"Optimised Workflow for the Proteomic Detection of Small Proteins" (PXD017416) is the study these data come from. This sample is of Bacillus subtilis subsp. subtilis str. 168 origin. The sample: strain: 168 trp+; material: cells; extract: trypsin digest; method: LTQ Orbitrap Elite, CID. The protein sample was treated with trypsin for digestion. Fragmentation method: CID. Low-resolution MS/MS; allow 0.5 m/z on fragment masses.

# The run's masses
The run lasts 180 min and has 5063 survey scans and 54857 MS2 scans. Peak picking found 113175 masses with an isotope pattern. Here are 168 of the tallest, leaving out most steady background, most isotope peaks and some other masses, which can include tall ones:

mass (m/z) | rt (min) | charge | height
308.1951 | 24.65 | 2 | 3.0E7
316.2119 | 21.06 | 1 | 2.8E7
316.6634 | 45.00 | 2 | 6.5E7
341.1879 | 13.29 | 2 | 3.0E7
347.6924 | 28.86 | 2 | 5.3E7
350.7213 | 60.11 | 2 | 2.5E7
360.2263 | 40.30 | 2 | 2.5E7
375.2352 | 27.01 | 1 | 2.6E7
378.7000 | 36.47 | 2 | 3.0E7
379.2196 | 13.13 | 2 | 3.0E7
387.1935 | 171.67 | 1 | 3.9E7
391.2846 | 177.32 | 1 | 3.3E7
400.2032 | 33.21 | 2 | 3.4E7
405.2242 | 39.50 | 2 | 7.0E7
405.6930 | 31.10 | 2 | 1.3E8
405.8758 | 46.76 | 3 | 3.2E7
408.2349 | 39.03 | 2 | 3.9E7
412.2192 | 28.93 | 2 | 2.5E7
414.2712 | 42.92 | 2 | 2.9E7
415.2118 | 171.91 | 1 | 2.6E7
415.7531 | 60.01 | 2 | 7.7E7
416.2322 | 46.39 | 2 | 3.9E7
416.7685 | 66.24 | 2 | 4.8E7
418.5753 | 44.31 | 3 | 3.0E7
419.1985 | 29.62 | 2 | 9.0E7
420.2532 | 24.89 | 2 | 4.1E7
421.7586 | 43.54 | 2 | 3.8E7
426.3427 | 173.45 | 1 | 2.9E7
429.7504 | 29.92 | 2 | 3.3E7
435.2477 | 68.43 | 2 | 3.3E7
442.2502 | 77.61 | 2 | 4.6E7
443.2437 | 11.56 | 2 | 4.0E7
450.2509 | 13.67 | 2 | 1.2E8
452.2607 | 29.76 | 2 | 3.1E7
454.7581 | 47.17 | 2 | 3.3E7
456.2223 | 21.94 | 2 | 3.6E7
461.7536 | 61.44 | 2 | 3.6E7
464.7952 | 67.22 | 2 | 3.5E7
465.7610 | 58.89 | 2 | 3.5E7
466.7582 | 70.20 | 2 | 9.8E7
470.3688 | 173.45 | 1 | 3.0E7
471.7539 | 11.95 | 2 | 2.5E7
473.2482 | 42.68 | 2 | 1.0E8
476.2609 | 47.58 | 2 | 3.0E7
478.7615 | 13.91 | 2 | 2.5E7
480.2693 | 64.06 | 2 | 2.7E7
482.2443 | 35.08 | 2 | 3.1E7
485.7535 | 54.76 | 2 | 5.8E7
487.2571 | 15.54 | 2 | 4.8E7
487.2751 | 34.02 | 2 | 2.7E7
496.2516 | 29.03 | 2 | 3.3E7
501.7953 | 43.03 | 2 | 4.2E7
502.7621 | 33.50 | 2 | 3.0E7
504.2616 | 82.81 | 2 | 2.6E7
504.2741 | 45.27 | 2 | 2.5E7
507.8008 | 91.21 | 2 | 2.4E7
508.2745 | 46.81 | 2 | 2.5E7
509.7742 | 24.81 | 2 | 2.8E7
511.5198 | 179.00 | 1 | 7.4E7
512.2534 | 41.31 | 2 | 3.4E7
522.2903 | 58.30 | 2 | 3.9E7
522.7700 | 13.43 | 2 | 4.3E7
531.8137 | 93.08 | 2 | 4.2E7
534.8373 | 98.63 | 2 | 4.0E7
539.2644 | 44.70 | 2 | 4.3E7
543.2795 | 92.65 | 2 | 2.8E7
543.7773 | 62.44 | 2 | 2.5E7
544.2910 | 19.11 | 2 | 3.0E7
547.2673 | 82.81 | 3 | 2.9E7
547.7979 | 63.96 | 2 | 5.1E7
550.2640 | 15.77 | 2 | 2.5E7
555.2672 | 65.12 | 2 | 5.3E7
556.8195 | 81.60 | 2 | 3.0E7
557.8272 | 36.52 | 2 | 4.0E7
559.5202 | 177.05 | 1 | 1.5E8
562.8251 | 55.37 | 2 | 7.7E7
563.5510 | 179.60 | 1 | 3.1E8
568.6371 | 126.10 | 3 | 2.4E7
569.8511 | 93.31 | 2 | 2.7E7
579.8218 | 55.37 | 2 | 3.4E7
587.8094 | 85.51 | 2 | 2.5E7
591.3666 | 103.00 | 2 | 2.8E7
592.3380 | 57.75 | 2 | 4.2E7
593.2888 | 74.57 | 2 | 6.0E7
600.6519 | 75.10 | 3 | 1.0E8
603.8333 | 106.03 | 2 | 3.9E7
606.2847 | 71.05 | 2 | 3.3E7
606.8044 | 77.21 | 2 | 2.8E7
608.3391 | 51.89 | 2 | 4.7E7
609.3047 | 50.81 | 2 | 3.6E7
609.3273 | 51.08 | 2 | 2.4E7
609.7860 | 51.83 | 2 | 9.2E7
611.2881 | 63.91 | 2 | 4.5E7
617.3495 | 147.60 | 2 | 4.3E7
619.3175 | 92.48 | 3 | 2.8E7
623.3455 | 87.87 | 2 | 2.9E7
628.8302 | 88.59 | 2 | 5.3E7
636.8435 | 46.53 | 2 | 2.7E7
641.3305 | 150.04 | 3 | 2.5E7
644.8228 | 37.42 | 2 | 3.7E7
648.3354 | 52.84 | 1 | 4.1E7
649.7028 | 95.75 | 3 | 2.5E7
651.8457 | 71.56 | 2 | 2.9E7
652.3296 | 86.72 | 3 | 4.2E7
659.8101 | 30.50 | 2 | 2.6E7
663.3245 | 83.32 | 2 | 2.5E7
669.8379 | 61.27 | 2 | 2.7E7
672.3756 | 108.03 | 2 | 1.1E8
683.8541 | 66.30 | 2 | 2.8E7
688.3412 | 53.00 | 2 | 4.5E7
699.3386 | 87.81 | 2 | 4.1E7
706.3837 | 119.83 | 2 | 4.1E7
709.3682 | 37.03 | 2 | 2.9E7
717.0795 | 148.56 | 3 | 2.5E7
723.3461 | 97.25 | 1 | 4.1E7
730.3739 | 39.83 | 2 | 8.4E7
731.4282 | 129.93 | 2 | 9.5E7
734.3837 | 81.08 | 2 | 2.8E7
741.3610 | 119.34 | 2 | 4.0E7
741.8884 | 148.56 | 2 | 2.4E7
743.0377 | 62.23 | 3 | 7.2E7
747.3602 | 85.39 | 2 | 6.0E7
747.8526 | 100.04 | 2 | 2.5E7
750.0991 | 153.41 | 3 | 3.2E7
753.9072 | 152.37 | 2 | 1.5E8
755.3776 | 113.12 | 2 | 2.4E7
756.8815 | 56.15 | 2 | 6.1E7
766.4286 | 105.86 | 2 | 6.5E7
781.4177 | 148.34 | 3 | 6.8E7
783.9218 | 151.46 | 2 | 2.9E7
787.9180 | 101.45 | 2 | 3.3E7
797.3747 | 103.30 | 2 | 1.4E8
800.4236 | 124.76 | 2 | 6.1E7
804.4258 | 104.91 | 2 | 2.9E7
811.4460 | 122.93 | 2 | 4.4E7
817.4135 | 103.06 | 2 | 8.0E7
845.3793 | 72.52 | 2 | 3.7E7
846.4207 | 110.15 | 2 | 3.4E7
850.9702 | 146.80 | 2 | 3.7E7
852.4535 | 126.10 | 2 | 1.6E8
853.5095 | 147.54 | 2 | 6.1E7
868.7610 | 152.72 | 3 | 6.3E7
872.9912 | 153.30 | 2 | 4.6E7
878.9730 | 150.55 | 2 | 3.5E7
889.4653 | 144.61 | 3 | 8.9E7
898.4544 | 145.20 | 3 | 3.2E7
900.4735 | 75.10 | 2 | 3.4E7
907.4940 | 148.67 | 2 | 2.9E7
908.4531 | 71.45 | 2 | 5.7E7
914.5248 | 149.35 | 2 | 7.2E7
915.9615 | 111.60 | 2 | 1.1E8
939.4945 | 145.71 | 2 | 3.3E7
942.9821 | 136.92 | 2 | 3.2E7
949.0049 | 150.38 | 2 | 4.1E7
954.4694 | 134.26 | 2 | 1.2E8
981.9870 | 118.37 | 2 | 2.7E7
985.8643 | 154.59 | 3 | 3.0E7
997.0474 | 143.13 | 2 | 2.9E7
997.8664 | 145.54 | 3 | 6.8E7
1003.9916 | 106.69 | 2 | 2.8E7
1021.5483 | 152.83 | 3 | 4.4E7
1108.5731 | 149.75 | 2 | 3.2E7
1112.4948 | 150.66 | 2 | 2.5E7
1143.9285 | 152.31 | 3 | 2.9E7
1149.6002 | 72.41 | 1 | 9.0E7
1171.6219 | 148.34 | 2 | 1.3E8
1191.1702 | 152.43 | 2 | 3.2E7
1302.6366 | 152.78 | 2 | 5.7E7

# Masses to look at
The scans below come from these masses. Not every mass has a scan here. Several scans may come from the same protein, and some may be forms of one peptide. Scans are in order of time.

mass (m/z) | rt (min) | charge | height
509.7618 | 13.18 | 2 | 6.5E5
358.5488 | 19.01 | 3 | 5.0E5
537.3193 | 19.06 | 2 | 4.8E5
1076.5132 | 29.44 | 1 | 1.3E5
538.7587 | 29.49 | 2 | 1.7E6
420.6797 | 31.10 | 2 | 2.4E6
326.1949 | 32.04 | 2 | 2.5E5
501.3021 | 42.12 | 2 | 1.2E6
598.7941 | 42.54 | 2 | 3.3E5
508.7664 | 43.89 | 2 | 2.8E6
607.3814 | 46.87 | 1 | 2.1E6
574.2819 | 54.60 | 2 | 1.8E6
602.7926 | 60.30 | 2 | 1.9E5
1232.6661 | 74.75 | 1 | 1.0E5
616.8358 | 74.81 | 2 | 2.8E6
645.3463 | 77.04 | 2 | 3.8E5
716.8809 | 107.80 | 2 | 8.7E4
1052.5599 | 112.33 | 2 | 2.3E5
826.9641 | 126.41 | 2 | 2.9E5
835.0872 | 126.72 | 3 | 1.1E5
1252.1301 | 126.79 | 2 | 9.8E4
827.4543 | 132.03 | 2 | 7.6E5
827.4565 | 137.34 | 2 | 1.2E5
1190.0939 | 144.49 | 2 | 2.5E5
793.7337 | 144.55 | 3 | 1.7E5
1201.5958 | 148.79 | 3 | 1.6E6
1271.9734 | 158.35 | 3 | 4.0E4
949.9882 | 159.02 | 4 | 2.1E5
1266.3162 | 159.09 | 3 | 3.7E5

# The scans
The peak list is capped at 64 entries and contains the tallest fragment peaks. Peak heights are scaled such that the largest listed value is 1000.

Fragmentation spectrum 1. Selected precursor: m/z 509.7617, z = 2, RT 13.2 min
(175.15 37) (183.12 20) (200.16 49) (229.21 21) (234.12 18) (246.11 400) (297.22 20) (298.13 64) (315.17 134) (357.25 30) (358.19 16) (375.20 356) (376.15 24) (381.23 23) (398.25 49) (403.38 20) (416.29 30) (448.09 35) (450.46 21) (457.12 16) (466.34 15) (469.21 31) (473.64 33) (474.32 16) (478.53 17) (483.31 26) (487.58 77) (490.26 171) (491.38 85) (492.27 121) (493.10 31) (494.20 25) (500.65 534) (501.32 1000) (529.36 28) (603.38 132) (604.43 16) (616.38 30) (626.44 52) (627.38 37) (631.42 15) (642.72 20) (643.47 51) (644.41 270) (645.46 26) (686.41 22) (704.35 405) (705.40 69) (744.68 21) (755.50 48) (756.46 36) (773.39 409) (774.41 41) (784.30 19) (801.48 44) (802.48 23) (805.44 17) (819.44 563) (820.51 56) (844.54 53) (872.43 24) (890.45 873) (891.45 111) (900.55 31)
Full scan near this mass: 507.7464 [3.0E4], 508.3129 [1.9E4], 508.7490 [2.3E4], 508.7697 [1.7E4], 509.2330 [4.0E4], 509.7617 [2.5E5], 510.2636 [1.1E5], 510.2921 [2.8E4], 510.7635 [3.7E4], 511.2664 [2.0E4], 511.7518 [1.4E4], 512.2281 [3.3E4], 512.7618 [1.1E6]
Likeliest peptide: KADTLDEAR, 99%
Source protein: Pyrimidine-nucleoside phosphorylase (pdp, P39142)
Matched peaks: 175.15 is y1+; 183.12 is b2-NH3+; 200.16 is b2+; 229.21 is y2-NH3+; 246.11 is y2+; 297.22 is b3-H2O+; 298.13 is b3-NH3+; 315.17 is b3+; 357.25 is y3-H2O+; 375.20 is y3+; 376.15 is y3+ isotope; 398.25 is b4-H2O+; 416.29 is b4+; 490.26 is y4+; 500.65 is p-H2O++; 529.36 is b5+; 603.38 is y5+; 604.43 is y5+ isotope; 616.38 is a6+; 644.41 is b6+; 645.46 is b6+ isotope; 686.41 is y6-H2O+; 704.35 is y6+; 705.40 is y6+ isotope; 773.39 is b7+; 774.41 is b7+ isotope; 801.48 is y7-H2O+; 819.44 is y7+; 820.51 is y7+ isotope; 844.54 is b8+; 872.43 is y8-H2O+; 890.45 is y8+; 891.45 is y8+ isotope

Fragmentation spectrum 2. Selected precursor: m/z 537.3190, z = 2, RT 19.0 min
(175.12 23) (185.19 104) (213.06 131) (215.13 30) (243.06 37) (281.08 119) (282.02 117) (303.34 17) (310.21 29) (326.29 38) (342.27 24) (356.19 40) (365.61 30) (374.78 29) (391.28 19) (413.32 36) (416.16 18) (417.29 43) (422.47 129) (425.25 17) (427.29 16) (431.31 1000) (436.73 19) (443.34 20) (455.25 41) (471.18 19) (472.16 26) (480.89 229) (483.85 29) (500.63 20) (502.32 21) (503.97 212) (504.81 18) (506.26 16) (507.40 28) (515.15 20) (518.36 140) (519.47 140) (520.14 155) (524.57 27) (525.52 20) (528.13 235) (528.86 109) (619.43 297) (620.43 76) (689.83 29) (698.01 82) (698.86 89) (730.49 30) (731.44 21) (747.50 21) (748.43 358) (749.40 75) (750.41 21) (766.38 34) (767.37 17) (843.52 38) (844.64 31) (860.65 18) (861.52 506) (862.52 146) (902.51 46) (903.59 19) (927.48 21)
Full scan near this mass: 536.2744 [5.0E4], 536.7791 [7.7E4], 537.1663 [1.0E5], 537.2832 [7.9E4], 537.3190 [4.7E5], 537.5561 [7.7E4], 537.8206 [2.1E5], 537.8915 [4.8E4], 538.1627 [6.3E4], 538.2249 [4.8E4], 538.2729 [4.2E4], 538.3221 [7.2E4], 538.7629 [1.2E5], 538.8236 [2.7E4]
Likeliest peptide: IVIETTNKR, 99%
Source protein: Sublancin immunity protein SunI (sunI, O31989)
Matched peaks: 175.12 is y1+; 185.19 is a2+; 213.06 is b2+; 310.21 is y5++; 326.29 is b3+; 374.78 is y6++; 417.29 is y3+; 422.47 is y7-H2O++; 431.31 is y7++; 455.25 is b4+; 480.89 is y8++; 518.36 is y4+; 528.13 is p-H2O++; 619.43 is y5+; 620.43 is y5+ isotope; 730.49 is y6-H2O+; 748.43 is y6+; 749.40 is y6+ isotope; 843.52 is y7-H2O+; 861.52 is y7+; 862.52 is y7+ isotope

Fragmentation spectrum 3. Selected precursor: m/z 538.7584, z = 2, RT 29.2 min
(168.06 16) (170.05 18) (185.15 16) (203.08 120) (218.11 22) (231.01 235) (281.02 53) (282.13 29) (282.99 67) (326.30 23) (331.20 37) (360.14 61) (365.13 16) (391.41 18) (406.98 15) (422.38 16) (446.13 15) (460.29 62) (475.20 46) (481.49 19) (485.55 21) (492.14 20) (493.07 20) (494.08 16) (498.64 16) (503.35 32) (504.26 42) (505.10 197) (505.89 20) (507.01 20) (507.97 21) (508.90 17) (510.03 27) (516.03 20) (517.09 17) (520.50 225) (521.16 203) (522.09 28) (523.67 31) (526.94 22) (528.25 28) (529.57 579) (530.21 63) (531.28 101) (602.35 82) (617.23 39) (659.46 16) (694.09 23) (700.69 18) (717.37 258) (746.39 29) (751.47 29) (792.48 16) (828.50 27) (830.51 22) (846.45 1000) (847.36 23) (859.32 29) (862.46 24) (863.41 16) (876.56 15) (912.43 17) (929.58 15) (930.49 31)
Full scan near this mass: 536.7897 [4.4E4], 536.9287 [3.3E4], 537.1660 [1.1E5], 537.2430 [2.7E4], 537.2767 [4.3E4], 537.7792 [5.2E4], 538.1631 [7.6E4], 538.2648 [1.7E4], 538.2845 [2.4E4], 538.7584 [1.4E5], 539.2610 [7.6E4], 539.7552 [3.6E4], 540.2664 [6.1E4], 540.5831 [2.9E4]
Likeliest peptide: TEEDAAELAK, 99%
Source protein: Pyrimidine-nucleoside phosphorylase (pdp, P39142)
Matched peaks: 203.08 is a2+; 218.11 is y2+; 231.01 is b2+; 331.20 is y3+; 360.14 is b3+; 460.29 is y4+; 475.20 is b4+; 528.25 is b5-H2O+; 529.57 is p-H2O++; 531.28 is y5+; 602.35 is y6+; 617.23 is b6+; 717.37 is y7+; 746.39 is b7+; 828.50 is y8-H2O+; 846.45 is y8+; 847.36 is y8+ isotope; 859.32 is b8+; 930.49 is b9+

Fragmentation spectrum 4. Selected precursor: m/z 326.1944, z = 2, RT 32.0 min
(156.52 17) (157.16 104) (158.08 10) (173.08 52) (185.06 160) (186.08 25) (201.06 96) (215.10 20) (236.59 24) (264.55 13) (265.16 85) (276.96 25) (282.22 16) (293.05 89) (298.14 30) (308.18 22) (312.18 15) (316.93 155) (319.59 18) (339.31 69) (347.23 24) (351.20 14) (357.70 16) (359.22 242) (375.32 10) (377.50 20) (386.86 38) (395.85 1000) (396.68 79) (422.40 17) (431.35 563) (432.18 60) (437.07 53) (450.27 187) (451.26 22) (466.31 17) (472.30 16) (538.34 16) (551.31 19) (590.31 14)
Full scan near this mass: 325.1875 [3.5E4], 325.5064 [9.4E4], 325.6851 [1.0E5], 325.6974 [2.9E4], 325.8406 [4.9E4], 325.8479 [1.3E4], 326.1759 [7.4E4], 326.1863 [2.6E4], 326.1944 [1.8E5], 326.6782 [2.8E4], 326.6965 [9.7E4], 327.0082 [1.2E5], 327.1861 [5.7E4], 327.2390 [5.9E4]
Likeliest peptide: unidentified

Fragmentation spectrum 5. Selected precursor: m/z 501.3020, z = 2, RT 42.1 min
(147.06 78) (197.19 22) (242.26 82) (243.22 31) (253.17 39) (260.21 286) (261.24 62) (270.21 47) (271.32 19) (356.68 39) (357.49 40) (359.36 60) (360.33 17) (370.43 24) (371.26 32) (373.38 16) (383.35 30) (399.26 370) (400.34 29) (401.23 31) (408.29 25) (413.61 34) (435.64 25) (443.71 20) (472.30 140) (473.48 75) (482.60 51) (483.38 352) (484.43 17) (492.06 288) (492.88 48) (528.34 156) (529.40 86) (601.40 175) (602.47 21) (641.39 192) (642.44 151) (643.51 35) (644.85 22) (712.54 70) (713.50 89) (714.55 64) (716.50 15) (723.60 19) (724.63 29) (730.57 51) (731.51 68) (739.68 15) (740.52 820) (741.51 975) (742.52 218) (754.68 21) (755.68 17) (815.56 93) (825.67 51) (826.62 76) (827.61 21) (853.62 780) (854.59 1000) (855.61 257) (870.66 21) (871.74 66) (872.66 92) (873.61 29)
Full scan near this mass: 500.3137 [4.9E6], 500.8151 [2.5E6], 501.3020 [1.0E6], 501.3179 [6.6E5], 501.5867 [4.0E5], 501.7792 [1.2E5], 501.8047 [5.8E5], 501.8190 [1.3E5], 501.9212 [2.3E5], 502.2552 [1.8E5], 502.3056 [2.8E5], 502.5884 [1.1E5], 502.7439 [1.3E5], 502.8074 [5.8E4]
Likeliest peptide: VSTIVNQIK, 95%
Source protein: Uncharacterized protein YmcA (ymcA, O31779)
Matched peaks: 147.06 is y1+; 242.26 is y2-H2O+; 260.21 is y2+ or a3+; 270.21 is b3-H2O+; 371.26 is y3-NH3+; 383.35 is b4-H2O+; 399.26 is y7-H2O++; 401.23 is b4+; 408.29 is y7++; 601.40 is y5+; 602.47 is y5+ isotope; 815.56 is y7+

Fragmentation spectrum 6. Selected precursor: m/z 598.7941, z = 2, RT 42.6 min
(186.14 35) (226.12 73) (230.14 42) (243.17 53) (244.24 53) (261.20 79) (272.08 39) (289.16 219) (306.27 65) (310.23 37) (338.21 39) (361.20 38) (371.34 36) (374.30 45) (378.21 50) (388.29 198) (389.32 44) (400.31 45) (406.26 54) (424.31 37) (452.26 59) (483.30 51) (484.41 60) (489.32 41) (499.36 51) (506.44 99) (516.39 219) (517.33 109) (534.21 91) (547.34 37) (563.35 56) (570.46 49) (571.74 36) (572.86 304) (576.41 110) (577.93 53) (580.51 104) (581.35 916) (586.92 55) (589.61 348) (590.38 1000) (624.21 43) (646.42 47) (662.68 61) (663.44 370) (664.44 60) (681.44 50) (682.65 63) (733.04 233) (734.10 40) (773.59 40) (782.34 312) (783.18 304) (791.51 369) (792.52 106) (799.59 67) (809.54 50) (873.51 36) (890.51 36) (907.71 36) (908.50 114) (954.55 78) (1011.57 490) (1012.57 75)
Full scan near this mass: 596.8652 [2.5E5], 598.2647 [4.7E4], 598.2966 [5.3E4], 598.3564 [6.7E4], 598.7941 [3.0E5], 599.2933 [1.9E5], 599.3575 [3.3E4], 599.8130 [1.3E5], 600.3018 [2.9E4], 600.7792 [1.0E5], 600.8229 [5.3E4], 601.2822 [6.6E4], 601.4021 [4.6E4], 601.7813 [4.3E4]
Likeliest peptide: GQGYQFQVNR, 99%
Source protein: Uncharacterized transcriptional regulatory protein YvcP (yvcP, O06978)
Matched peaks: 186.14 is b2+; 226.12 is b3-NH3+; 243.17 is b3+; 289.16 is y2+; 371.34 is y3-NH3+; 378.21 is a4+; 388.29 is y3+; 406.26 is b4+; 499.36 is y4-NH3+; 506.44 is y8++; 516.39 is y4+; 534.21 is b5+; 589.61 is p-H2O++; 646.42 is y5-NH3+; 663.44 is y5+; 681.44 is b6+; 791.51 is y6+; 792.52 is y6+ isotope; 809.54 is b7+; 890.51 is b8-H2O+; 908.50 is b8+; 954.55 is y7+; 1011.57 is y8+; 1012.57 is y8+ isotope

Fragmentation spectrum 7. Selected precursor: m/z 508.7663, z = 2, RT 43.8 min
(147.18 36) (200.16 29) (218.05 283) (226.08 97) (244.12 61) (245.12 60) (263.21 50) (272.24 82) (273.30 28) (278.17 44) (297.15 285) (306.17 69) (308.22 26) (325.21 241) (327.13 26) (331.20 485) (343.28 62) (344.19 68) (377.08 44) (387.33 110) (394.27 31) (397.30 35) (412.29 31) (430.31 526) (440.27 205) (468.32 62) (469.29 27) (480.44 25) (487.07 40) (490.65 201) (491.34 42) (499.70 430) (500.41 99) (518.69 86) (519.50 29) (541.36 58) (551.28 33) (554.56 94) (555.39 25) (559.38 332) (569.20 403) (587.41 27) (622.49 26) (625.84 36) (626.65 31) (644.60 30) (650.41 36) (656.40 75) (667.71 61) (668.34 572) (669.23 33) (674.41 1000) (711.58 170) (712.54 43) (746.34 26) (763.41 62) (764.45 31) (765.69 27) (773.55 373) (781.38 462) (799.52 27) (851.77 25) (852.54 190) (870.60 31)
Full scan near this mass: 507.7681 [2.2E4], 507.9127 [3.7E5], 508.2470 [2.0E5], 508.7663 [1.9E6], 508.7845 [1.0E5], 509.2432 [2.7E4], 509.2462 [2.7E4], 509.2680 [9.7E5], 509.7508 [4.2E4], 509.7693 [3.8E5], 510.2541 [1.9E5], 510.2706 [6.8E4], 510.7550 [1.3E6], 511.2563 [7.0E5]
Likeliest peptide: ENVDEVIAK, 99%
Source protein: Pyrimidine-nucleoside phosphorylase (pdp, P39142)
Matched peaks: 147.18 is y1+; 200.16 is y2-H2O+; 218.05 is y2+; 226.08 is b2-H2O+; 244.12 is b2+; 325.21 is b3-H2O+; 331.20 is y3+; 343.28 is b3+; 387.33 is y7++; 412.29 is y4-H2O+; 430.31 is y4+; 440.27 is b4-H2O+; 499.70 is p-H2O++; 541.36 is y5-H2O+; 559.38 is y5+; 569.20 is b5-H2O+; 656.40 is y6-H2O+; 668.34 is b6-H2O+; 674.41 is y6+; 773.55 is y7+; 781.38 is b7-H2O+; 799.52 is b7+; 852.54 is b8-H2O+

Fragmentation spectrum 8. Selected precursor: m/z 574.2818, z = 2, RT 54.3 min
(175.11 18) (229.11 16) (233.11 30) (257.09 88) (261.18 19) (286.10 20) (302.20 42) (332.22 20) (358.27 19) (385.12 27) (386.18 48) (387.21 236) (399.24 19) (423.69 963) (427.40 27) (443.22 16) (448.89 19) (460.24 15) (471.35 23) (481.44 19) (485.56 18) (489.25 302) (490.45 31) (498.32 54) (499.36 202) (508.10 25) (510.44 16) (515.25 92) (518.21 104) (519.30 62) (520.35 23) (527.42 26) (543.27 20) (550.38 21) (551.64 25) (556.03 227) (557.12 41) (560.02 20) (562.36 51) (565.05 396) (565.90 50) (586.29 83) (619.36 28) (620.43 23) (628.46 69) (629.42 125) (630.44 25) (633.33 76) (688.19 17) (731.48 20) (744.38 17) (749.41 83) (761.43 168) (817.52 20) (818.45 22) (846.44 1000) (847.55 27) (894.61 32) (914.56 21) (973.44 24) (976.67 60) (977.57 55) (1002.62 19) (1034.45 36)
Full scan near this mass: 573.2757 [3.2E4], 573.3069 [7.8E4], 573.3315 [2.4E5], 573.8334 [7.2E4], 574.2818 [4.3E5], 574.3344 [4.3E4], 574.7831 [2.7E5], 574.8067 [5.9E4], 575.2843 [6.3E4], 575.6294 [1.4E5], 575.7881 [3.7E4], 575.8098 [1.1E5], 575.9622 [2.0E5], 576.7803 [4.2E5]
Likeliest peptide: IGMPYAQPDR, 99%
Source protein: Sublancin immunity protein SunI (sunI, O31989)
Matched peaks: 175.11 is y1+; 302.20 is b3+; 387.21 is y3+; 399.24 is b4+; 423.69 is y7++; 489.25 is y8++; 498.32 is y4-NH3+; 515.25 is y4+; 518.21 is y9++; 562.36 is b5+; 565.05 is p-H2O++; 586.29 is y5+; 633.33 is b6+; 744.38 is b7-NH3+; 749.41 is y6+; 761.43 is b7+; 846.44 is y7+; 847.55 is y7+ isotope; 973.44 is b9+; 1034.45 is y9+

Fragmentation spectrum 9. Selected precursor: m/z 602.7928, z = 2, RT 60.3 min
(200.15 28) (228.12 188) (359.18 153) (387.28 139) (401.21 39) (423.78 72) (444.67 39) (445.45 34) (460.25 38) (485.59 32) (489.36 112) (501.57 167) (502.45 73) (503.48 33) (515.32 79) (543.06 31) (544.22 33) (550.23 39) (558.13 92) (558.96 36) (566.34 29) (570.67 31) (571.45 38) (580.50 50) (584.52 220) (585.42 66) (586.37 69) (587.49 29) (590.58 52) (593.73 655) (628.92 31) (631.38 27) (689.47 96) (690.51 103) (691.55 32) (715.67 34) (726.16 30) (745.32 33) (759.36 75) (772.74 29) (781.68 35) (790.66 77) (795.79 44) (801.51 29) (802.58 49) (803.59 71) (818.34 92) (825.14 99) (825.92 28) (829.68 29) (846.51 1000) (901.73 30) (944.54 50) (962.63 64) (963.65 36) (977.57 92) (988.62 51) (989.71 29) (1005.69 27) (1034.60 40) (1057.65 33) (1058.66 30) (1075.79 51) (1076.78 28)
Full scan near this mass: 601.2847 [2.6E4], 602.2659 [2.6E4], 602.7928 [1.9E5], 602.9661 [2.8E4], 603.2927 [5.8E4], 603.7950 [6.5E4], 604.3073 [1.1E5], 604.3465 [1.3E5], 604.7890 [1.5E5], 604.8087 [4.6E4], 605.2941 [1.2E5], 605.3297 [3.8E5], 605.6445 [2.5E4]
Relative to scan 8, the neutral mass is about 57.02 Da heavier. The peaks in common include that scan's y3+, y4+, y5+, y7+, y7++, y8++ and y9+. Moved by the same mass: scan 8's b3+ to 359.18, b6+ to 690.51, b7+ to 818.34.
Likeliest peptide: (+57.02)-IGMPYAQPDR, 85%
Source protein: Sublancin immunity protein SunI (sunI, O31989)
Matched peaks: 200.15 is a2+; 228.12 is b2+; 359.18 is b3+; 387.28 is y3+; 423.78 is y7++; 489.36 is y8++; 515.32 is y4+; 586.37 is y5+; 587.49 is y5+ isotope; 593.73 is p-H2O++; 690.51 is b6+; 691.55 is b6+ isotope; 801.51 is b7-NH3+; 818.34 is b7+; 846.51 is y7+; 977.57 is y8+; 1034.60 is y9+

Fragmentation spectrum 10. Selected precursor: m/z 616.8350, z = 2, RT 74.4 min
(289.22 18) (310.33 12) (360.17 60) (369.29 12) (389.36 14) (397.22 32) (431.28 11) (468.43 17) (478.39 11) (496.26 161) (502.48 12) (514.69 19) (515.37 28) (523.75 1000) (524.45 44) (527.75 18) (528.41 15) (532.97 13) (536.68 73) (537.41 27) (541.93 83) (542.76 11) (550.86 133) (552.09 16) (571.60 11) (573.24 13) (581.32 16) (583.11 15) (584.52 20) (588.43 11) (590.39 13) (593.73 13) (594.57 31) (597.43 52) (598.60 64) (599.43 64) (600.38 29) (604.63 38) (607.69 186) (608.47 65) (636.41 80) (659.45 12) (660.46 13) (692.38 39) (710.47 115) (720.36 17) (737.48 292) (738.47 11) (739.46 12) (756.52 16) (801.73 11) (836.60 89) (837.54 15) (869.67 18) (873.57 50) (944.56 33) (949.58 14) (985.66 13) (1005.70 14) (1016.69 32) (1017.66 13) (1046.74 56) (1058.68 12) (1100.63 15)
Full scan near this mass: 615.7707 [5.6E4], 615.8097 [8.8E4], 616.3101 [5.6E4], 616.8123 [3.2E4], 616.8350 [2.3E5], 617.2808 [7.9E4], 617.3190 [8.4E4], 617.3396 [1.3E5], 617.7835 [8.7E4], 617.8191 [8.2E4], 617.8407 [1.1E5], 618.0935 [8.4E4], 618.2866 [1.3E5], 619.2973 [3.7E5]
Likeliest peptide: GEPLVTLYANR, 99%
Source protein: Pyrimidine-nucleoside phosphorylase (pdp, P39142)
Matched peaks: 360.17 is y3+; 397.22 is b4+; 496.26 is b5+; 523.75 is y9++; 597.43 is b6+; 607.69 is p-H2O++; 636.41 is y5+; 692.38 is b7-H2O+; 710.47 is b7+; 737.48 is y6+; 738.47 is y6+ isotope; 836.60 is y7+; 837.54 is y7+ isotope; 873.57 is b8+; 944.56 is b9+; 1046.74 is y9+

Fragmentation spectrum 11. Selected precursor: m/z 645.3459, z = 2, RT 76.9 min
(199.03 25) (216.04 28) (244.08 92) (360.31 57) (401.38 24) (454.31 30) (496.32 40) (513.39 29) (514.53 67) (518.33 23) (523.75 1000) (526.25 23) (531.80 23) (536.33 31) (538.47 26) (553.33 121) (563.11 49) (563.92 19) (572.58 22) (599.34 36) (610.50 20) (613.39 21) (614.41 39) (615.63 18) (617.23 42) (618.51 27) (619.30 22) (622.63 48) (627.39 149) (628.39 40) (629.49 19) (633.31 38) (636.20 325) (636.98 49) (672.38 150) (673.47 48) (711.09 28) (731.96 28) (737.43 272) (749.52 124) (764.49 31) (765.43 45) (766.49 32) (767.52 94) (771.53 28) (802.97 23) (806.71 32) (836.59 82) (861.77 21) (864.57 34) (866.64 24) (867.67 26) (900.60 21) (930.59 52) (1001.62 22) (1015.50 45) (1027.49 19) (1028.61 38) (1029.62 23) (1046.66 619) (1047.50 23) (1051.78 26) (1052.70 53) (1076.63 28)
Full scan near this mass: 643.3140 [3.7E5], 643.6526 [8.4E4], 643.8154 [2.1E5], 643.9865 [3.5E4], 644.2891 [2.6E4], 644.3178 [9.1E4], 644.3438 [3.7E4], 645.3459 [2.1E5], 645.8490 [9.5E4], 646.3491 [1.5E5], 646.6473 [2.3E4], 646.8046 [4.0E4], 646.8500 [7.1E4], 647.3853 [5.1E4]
Against scan 10, the neutral mass is about 57.02 Da heavier. Shared peaks include that scan's y3+, y6+, y7+, y9+ and y9++. Shifted by that mass: that scan's b4+ to 454.31, b5+ to 553.33, b7+ to 767.52, b8+ to 930.59, b9+ to 1001.62.
Likeliest peptide: (+57.02)-GEPLVTLYANR, 65%; or GE(+57.02)PLVTLYANR, 5%
Source protein: Pyrimidine-nucleoside phosphorylase (pdp, P39142), if the peptide is right
Matched peaks (top candidate): 244.08 is b2+; 360.31 is y3+; 454.31 is b4+; 523.75 is y9++; 553.33 is b5+; 636.20 is p-H2O++; 737.43 is y6+; 749.52 is b7-H2O+; 767.52 is b7+; 836.59 is y7+; 930.59 is b8+; 1001.62 is b9+; 1028.61 is y9-H2O+; 1046.66 is y9+; 1047.50 is y9+ isotope

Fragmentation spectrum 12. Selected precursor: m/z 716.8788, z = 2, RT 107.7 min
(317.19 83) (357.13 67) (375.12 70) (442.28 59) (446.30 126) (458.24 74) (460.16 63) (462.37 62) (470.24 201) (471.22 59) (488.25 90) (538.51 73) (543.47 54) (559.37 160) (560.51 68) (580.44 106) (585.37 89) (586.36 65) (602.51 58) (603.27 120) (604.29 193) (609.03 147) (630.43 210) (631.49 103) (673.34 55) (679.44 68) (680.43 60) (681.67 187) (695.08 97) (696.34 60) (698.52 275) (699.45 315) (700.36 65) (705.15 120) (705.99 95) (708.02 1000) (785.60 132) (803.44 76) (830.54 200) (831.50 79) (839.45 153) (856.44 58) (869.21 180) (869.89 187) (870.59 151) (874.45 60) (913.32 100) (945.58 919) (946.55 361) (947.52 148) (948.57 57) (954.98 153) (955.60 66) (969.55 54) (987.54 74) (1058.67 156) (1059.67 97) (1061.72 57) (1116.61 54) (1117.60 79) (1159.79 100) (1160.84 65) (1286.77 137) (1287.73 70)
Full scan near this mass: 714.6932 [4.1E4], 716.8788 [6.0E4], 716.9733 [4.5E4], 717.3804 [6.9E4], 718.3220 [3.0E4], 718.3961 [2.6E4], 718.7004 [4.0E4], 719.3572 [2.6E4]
Likeliest peptide: SGETIDLSAIEGIK, 99%
Source protein: Pyrimidine-nucleoside phosphorylase (pdp, P39142)
Matched peaks: 317.19 is y3+; 357.13 is b4-H2O+; 375.12 is b4+; 446.30 is y4+; 470.24 is b5-H2O+; 488.25 is b5+; 559.37 is y5+; 560.51 is y5+ isotope; 580.44 is y11++; 585.37 is b6-H2O+; 603.27 is b6+; 630.43 is y6+; 631.49 is y6+ isotope; 673.34 is y13++; 708.02 is p-H2O++; 803.44 is b8+; 830.54 is y8+; 831.50 is y8+ isotope; 856.44 is b9-H2O+; 874.45 is b9+; 945.58 is y9+; 946.55 is y9+ isotope; 969.55 is b10-H2O+; 987.54 is b10+; 1058.67 is y10+; 1059.67 is y10+ isotope; 1116.61 is b11+; 1159.79 is y11+; 1160.84 is y11+ isotope; 1286.77 is b13+; 1287.73 is b13+ isotope

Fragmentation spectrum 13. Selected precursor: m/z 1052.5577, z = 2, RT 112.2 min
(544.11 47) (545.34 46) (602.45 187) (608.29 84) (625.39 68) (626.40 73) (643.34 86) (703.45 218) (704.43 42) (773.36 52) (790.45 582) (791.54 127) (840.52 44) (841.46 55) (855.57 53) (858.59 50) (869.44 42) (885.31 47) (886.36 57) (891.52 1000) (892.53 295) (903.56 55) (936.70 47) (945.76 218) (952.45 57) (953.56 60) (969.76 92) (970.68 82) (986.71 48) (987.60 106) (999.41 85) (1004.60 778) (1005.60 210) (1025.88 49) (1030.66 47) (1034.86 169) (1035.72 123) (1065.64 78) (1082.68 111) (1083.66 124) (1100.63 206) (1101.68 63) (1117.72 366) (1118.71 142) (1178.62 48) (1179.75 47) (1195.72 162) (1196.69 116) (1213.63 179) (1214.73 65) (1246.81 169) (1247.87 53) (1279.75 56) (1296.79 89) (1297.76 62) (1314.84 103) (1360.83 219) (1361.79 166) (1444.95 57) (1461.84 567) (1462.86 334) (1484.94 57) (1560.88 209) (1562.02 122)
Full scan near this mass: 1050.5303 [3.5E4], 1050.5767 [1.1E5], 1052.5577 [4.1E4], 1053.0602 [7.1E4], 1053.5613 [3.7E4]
Likeliest peptide: TISNQVTNEIITSTGGDLLK, 99%
Source protein: Uncharacterized protein YmcA (ymcA, O31779)
Matched peaks: 545.34 is y5+; 602.45 is y6+; 625.39 is b6-H2O+; 626.40 is b6-NH3+; 643.34 is b6+; 703.45 is y7+; 704.43 is y7+ isotope; 773.36 is y8-NH3+; 790.45 is y8+; 791.54 is y8+ isotope; 840.52 is b8-H2O+; 841.46 is b8-NH3+; 858.59 is b8+; 891.52 is y9+; 892.53 is y9+ isotope; 945.76 is y18++; 986.71 is y10-H2O+; 987.60 is b9+ or y10-NH3+; 1004.60 is y10+; 1005.60 is y10+ isotope; 1082.68 is b10-H2O+; 1083.66 is b10-NH3+; 1100.63 is b10+; 1101.68 is b10+ isotope; 1117.72 is y11+; 1118.71 is y11+ isotope; 1195.72 is b11-H2O+; 1213.63 is b11+; 1214.73 is b11+ isotope; 1246.81 is y12+; 1247.87 is y12+ isotope; 1296.79 is b12-H2O+; 1314.84 is b12+; 1360.83 is y13+; 1361.79 is y13+ isotope; 1461.84 is y14+; 1462.86 is y14+ isotope; 1484.94 is b14-H2O+; 1560.88 is y15+; 1562.02 is y15+ isotope

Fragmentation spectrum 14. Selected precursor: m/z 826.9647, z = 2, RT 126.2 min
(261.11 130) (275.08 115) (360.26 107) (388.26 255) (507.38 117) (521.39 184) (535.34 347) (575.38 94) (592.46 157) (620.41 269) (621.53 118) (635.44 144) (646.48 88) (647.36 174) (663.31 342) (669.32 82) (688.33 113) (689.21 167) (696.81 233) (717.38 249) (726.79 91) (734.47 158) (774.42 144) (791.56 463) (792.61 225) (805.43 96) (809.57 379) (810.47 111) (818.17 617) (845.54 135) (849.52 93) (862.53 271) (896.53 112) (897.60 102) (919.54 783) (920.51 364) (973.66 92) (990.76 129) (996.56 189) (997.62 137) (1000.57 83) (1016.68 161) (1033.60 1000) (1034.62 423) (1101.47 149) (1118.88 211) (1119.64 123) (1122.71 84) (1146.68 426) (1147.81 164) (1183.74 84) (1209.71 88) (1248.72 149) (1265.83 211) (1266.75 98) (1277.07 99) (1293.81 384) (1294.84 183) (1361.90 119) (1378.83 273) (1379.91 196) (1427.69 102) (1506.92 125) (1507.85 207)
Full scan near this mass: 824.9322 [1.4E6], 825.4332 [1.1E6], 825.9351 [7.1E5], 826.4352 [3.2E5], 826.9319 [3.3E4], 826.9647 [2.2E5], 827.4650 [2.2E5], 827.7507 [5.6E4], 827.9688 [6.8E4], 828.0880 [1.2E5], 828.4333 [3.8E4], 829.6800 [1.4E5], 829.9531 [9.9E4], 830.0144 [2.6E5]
Likeliest peptide: FLVFLNGAQQFIQK, 99%
Source protein: Sublancin immunity protein SunI (sunI, O31989)
Matched peaks: 261.11 is b2+; 275.08 is y2+; 360.26 is b3+; 388.26 is y3+; 507.38 is b4+; 535.34 is y4+; 592.46 is a5+; 620.41 is b5+; 621.53 is b5+ isotope; 646.48 is y5-NH3+; 647.36 is y11++; 663.31 is y5+; 717.38 is b6-NH3+; 734.47 is b6+; 774.42 is b7-NH3+ or y6-NH3+; 791.56 is y6+ or b7+; 818.17 is p-H2O++; 845.54 is b8-NH3+ or y7-NH3+; 862.53 is y7+ or b8+; 919.54 is y8+; 920.51 is y8+ isotope; 973.66 is b9-NH3+; 1033.60 is y9+; 1034.62 is y9+ isotope; 1146.68 is y10+; 1147.81 is y10+ isotope; 1248.72 is b11-NH3+; 1265.83 is b11+; 1266.75 is b11+ isotope; 1293.81 is y11+; 1294.84 is y11+ isotope; 1378.83 is b12+; 1379.91 is b12+ isotope; 1506.92 is b13+

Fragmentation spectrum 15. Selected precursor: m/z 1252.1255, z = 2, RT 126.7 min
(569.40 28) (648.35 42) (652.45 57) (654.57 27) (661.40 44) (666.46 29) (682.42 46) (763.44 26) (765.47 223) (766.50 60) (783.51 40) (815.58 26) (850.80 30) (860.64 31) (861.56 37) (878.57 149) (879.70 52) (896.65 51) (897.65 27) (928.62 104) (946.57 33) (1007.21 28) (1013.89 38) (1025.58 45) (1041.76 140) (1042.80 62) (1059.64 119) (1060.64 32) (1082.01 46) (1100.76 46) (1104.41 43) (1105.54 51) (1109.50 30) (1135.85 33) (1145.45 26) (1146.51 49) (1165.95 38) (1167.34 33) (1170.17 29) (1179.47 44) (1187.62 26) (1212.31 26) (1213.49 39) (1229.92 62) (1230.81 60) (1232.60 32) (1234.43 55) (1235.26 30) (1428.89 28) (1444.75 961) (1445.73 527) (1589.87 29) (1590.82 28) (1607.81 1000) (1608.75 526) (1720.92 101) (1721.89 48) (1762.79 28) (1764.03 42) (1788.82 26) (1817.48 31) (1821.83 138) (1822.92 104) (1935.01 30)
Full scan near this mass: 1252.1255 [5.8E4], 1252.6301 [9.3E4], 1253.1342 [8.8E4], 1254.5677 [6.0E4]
Likeliest peptide: IVELGGLTIYPDQNEAEWNSVR, 99%
Source protein: Uncharacterized transcriptional regulatory protein YvcP (yvcP, O06978)
Matched peaks: 569.40 is b6+; 654.57 is a7+; 661.40 is y5+; 682.42 is b7+; 765.47 is b8-H2O+; 783.51 is b8+; 861.56 is y7+; 878.57 is b9-H2O+; 879.70 is b9-H2O+ isotope; 896.65 is b9+; 897.65 is b9+ isotope; 1041.76 is b10-H2O+; 1042.80 is b10-H2O+ isotope; 1059.64 is b10+; 1060.64 is b10+ isotope; 1232.60 is y10+; 1444.75 is y12+; 1445.73 is y12+ isotope; 1589.87 is y13-H2O+; 1607.81 is y13+; 1608.75 is y13+ isotope; 1720.92 is y14+; 1721.89 is y14+ isotope; 1821.83 is y15+; 1822.92 is y15+ isotope; 1935.01 is y16+

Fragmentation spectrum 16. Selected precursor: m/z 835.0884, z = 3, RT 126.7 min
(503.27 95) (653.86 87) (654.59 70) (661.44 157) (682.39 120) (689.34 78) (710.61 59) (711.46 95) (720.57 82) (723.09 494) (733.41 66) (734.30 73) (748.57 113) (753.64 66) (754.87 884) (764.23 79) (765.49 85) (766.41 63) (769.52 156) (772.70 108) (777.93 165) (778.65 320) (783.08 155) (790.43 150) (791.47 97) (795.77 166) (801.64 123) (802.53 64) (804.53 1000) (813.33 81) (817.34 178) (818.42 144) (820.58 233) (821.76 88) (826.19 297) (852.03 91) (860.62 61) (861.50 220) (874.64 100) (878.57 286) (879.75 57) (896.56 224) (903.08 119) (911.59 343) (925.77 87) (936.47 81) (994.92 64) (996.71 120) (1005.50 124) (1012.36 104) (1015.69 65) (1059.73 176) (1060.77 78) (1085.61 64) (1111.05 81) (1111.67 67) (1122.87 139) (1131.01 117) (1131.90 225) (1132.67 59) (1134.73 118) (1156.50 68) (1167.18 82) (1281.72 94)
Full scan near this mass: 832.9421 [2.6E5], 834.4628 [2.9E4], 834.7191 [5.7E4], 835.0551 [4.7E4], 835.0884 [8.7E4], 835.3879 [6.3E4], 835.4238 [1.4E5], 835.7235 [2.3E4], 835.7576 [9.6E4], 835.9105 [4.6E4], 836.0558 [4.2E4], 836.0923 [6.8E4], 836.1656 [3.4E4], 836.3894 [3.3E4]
The same neutral mass as scan 15, in a different charge state and at about the same time. The peaks in common include scan 15's b7+, b9+, b10+, y5+ and y7+.
Likeliest peptide: IVELGGLTIYPDQNEAEWNSVR, 90%
Source protein: Uncharacterized transcriptional regulatory protein YvcP (yvcP, O06978)
Matched peaks: 661.44 is y5+; 682.39 is b7+; 723.09 is y12++; 748.57 is b14-H2O++; 765.49 is b8-H2O+; 790.43 is y6+; 791.47 is y6+ isotope; 804.53 is y13++; 861.50 is y7+; 878.57 is b9-H2O+; 879.75 is b9-H2O+ isotope; 896.56 is b9+; 911.59 is y15++; 996.71 is y17++; 1059.73 is b10+; 1060.77 is b10+ isotope

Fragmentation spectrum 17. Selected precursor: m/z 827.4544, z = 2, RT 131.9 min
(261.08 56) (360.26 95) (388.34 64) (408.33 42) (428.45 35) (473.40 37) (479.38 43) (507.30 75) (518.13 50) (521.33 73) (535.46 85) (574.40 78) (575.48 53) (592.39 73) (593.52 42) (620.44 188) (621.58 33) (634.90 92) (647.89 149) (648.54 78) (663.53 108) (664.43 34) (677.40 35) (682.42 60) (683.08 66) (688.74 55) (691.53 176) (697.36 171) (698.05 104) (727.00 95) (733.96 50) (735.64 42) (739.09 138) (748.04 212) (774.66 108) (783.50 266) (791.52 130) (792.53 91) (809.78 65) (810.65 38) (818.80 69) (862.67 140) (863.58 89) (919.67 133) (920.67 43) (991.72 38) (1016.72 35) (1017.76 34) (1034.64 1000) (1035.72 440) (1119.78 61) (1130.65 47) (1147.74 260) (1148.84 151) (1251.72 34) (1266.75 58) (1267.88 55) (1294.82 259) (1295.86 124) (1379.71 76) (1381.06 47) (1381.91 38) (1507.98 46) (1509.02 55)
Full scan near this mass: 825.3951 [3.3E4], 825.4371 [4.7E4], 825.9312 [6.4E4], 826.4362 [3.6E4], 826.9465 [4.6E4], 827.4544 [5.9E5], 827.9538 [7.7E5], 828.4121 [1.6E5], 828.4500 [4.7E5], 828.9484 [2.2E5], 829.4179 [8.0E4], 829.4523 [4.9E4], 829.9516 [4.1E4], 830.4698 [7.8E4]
Compared with scan 14, this peptide measures about 0.98 Da heavier. Recurring here: that scan's b3+, b4+, b5+, y3+, y4+, y5+ and y8+.
Likeliest peptide: FLVFLN(+0.98)GAQQFIQK, 95%
Source protein: Sublancin immunity protein SunI (sunI, O31989)
Matched peaks: 360.26 is b3+; 388.34 is y3+; 479.38 is a4+; 507.30 is b4+; 535.46 is y4+; 574.40 is y10++; 620.44 is b5+; 621.58 is b5+ isotope; 647.89 is y11++; 663.53 is y5+; 664.43 is y5+ isotope; 697.36 is y12++; 735.64 is b6+; 774.66 is b7-H2O+ or y6-NH3+; 791.52 is y6+; 862.67 is y7+; 863.58 is b8+; 919.67 is y8+; 920.67 is y8+ isotope; 991.72 is b9+; 1016.72 is y9-H2O+; 1034.64 is y9+; 1035.72 is y9+ isotope; 1119.78 is b10+; 1130.65 is y10-NH3+; 1147.74 is y10+; 1148.84 is y10+ isotope; 1266.75 is b11+; 1267.88 is b11+ isotope; 1294.82 is y11+; 1295.86 is y11+ isotope; 1379.71 is b12+; 1507.98 is b13+; 1509.02 is b13+ isotope

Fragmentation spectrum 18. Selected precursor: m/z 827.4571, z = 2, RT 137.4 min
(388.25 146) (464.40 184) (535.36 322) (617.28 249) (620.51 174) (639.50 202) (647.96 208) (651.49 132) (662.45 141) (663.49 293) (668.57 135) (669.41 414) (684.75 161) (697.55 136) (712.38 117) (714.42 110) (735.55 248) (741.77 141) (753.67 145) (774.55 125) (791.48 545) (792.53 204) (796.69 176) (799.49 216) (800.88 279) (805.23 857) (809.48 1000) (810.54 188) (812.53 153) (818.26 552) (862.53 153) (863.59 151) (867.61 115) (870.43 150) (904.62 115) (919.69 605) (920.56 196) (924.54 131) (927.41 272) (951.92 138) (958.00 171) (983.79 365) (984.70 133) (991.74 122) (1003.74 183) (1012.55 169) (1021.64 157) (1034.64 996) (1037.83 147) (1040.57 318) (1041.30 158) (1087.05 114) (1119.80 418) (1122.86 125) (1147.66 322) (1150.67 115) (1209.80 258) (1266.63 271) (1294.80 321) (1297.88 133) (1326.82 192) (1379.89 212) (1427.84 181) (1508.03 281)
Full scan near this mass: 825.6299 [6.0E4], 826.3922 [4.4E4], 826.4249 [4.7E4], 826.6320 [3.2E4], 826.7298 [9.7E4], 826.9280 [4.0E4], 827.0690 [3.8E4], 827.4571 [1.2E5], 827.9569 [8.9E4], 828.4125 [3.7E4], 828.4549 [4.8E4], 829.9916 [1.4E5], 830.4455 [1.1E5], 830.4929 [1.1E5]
The same precursor as scan 17, but 5 min later. The peaks in common include scan 17's y6+, y7+, y8+, y9+, y10+, y11+, y11++ and y12++.
Likeliest peptide: FLVFLN(+0.98)GAQQFIQK, 99%
Source protein: Sublancin immunity protein SunI (sunI, O31989)
Matched peaks: 388.25 is y3+; 535.36 is y4+; 620.51 is b5+; 647.96 is y11++; 663.49 is y5+; 697.55 is y12++; 735.55 is b6+; 774.55 is b7-H2O+ or y6-NH3+; 791.48 is y6+; 818.26 is p-H2O++; 862.53 is y7+; 919.69 is y8+; 920.56 is y8+ isotope; 991.74 is b9+; 1034.64 is y9+; 1119.80 is b10+; 1147.66 is y10+; 1266.63 is b11+; 1294.80 is y11+; 1379.89 is b12+; 1508.03 is b13+

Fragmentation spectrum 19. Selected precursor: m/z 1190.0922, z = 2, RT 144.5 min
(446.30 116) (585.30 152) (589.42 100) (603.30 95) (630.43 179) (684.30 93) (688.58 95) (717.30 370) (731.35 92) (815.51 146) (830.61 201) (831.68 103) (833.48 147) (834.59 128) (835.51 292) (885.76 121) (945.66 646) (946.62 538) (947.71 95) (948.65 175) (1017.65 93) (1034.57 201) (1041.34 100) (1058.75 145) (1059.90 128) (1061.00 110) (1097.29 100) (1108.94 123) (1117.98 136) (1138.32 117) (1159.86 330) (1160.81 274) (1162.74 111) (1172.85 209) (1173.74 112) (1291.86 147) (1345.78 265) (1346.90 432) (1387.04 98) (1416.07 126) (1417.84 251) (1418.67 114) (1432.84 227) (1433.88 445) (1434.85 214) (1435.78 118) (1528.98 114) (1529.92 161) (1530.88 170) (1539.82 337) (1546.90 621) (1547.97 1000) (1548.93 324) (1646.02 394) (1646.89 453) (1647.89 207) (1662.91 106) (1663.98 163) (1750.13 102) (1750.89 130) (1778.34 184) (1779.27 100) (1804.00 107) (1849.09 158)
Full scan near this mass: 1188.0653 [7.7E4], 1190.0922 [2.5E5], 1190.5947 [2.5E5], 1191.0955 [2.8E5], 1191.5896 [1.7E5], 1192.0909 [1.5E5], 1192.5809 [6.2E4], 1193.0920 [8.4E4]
Relative to scan 12, this peptide measures about 946.43 Da heavier. Shared peaks include that scan's y4+, y6+, y8+, y9+, y10+ and y11+.
Likeliest peptide: ADLTMAMVNSGETIDLSAIEGIK, 99%
Source protein: Pyrimidine-nucleoside phosphorylase (pdp, P39142)
Matched peaks: 446.30 is y4+; 585.30 is b6-H2O+; 603.30 is b6+; 630.43 is y6+; 717.30 is y14++; 815.51 is b8-H2O+; 830.61 is y8+; 831.68 is y8+ isotope; 833.48 is b8+; 945.66 is y9+; 1017.65 is b10-NH3+; 1034.57 is b10+; 1058.75 is y10+; 1097.29 is y21++; 1159.86 is y11+; 1160.81 is y11+ isotope; 1345.78 is y13+; 1432.84 is y14+; 1546.90 is y15+; 1646.02 is y16+; 1646.89 is y16+ isotope; 1662.91 is b16+; 1804.00 is b18-NH3+

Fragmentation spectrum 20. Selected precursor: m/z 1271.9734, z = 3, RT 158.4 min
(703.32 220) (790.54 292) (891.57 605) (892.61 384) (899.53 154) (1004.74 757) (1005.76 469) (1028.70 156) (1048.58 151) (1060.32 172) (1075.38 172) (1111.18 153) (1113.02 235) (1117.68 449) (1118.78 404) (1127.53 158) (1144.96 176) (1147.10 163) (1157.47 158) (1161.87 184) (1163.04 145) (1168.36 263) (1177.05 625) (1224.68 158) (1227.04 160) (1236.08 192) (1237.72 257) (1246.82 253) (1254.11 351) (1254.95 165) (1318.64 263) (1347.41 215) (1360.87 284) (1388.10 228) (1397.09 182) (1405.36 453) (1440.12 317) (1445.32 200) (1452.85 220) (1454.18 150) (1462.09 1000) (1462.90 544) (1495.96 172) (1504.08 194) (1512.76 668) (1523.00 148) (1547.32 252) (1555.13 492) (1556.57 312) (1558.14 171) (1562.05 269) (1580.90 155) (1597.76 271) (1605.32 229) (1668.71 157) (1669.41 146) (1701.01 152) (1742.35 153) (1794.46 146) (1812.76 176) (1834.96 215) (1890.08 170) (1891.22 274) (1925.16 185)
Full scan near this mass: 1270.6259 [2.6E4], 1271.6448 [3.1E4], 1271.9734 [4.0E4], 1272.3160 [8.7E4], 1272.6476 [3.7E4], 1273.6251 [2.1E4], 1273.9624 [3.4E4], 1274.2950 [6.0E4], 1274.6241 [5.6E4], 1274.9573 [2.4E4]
Likeliest peptide: DSQM(+15.99)EVNDLLQLVAHTISN(+0.98)QVTNEIITSTGGDLLK, 40%; or DSQM(+15.99)EVNDLLQLVAHTISNQVTN(+0.98)EIITSTGGDLLK, 35%; or DSQM(+15.99)EVNDLLQLVAHTISNQ(+0.98)VTNEIITSTGGDLLK, 10%; or DSQM(+15.99)EVNDLLQ(+0.98)LVAHTISNQVTNEIITSTGGDLLK, 10%
Source protein: Uncharacterized protein YmcA (ymcA, O31779)
Matched peaks (top candidate): 790.54 is y8+; 891.57 is y9+; 892.61 is y9+ isotope; 1004.74 is y10+; 1005.76 is y10+ isotope; 1048.58 is b9+; 1117.68 is y11+; 1118.78 is y11+ isotope; 1127.53 is b20++; 1157.47 is y22++; 1168.36 is b21-H2O++; 1177.05 is b21++; 1246.82 is y12+; 1360.87 is y13+; 1440.12 is y27++; 1462.09 is y14+ or b26++; 1504.08 is b27-H2O++; 1512.76 is b27++; 1555.13 is y29++; 1556.57 is b28++; 1891.22 is y18+

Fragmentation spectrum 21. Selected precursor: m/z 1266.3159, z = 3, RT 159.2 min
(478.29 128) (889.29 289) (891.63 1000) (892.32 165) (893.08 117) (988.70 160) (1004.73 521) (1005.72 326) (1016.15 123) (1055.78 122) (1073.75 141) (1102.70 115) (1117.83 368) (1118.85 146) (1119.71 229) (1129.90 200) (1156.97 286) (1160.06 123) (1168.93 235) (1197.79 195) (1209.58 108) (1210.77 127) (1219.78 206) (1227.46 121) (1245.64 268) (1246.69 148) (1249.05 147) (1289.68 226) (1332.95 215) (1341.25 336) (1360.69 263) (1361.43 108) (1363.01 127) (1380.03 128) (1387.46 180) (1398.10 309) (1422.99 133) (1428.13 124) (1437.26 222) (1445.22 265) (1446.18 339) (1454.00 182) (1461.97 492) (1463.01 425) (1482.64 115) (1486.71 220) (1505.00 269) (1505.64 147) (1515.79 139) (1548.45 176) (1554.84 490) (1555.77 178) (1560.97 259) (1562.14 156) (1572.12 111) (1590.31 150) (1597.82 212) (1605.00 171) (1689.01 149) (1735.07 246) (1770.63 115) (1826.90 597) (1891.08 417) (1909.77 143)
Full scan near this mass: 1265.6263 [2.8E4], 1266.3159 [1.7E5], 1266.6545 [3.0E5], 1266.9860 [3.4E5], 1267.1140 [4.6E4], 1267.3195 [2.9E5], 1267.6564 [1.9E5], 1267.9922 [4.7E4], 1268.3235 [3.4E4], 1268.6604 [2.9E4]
Against scan 13, the neutral mass is about 1692.83 Da heavier. Recurring here: scan 13's y9+, y10+, y11+, y14+ and y15+.
Likeliest peptide: DSQMEVNDLLQLVAHTISNQVTNEIITSTGGDLLK, 90%
Source protein: Uncharacterized protein YmcA (ymcA, O31779)
Matched peaks: 891.63 is y9+; 1004.73 is y10+; 1005.72 is y10+ isotope; 1117.83 is y11+; 1118.85 is y11+ isotope; 1156.97 is y22++; 1168.93 is b21++; 1454.00 is b26++; 1461.97 is y14+; 1463.01 is y14+ isotope; 1560.97 is y15+; 1562.14 is y15+ isotope; 1689.01 is y16+

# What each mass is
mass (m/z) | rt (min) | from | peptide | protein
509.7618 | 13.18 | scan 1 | KADTLDEAR | pdp
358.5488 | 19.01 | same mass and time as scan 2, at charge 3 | IVIETTNKR | sunI
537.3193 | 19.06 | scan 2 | IVIETTNKR | sunI
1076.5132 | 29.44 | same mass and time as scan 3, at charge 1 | TEEDAAELAK | pdp
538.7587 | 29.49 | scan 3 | TEEDAAELAK | pdp
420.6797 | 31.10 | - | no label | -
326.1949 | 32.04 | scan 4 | no label | -
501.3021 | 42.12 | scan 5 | VSTIVNQIK | ymcA
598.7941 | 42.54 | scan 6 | GQGYQFQVNR | yvcP
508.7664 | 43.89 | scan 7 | ENVDEVIAK | pdp
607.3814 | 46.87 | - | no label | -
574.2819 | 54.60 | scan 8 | IGMPYAQPDR | sunI
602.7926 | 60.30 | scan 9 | (+57.02)-IGMPYAQPDR | sunI
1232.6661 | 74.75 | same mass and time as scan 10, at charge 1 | GEPLVTLYANR | pdp
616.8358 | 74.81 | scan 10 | GEPLVTLYANR | pdp
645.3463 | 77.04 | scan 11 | (+57.02)-GEPLVTLYANR (uncertain) | pdp, if the peptide is right
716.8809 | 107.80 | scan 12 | SGETIDLSAIEGIK | pdp
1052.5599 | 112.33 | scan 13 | TISNQVTNEIITSTGGDLLK | ymcA
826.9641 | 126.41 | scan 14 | FLVFLNGAQQFIQK | sunI
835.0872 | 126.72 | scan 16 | IVELGGLTIYPDQNEAEWNSVR | yvcP
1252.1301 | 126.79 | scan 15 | IVELGGLTIYPDQNEAEWNSVR | yvcP
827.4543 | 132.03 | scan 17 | FLVFLN(+0.98)GAQQFIQK | sunI
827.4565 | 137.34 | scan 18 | FLVFLN(+0.98)GAQQFIQK | sunI
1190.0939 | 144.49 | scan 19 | ADLTMAMVNSGETIDLSAIEGIK | pdp
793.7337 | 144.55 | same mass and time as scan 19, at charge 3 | ADLTMAMVNSGETIDLSAIEGIK | pdp
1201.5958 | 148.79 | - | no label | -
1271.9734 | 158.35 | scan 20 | DSQM(+15.99)EVNDLLQLVAHTISN(+0.98)QVTNEIITSTGGDLLK (site uncertain) | ymcA
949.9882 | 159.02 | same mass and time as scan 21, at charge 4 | DSQMEVNDLLQLVAHTISNQVTNEIITSTGGDLLK | ymcA
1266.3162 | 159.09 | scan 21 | DSQMEVNDLLQLVAHTISNQVTNEIITSTGGDLLK | ymcA

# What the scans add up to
- Scans 1, 3, 7, 10, 12 and 19: 6 peptides of Pyrimidine-nucleoside phosphorylase (pdp, P39142). These scans cover residues 56-78, 210-219, 285-293 and 391-410 of its 433 residues. Scan 11 may belong here too.
- Scans 2, 8, 9, 14, 17 and 18: 3 peptides of Sublancin immunity protein SunI (sunI, O31989). These scans cover residues 67-99 of its 105 residues.
- Scans 5, 13, 20 and 21: 3 peptides of Uncharacterized protein YmcA (ymcA, O31779). These scans cover residues 42-50 and 93-127 of its 143 residues.
- Scans 6, 15 and 16: 2 peptides of Uncharacterized transcriptional regulatory protein YvcP (yvcP, O06978). These scans cover residues 133-154 and 222-231 of its 237 residues.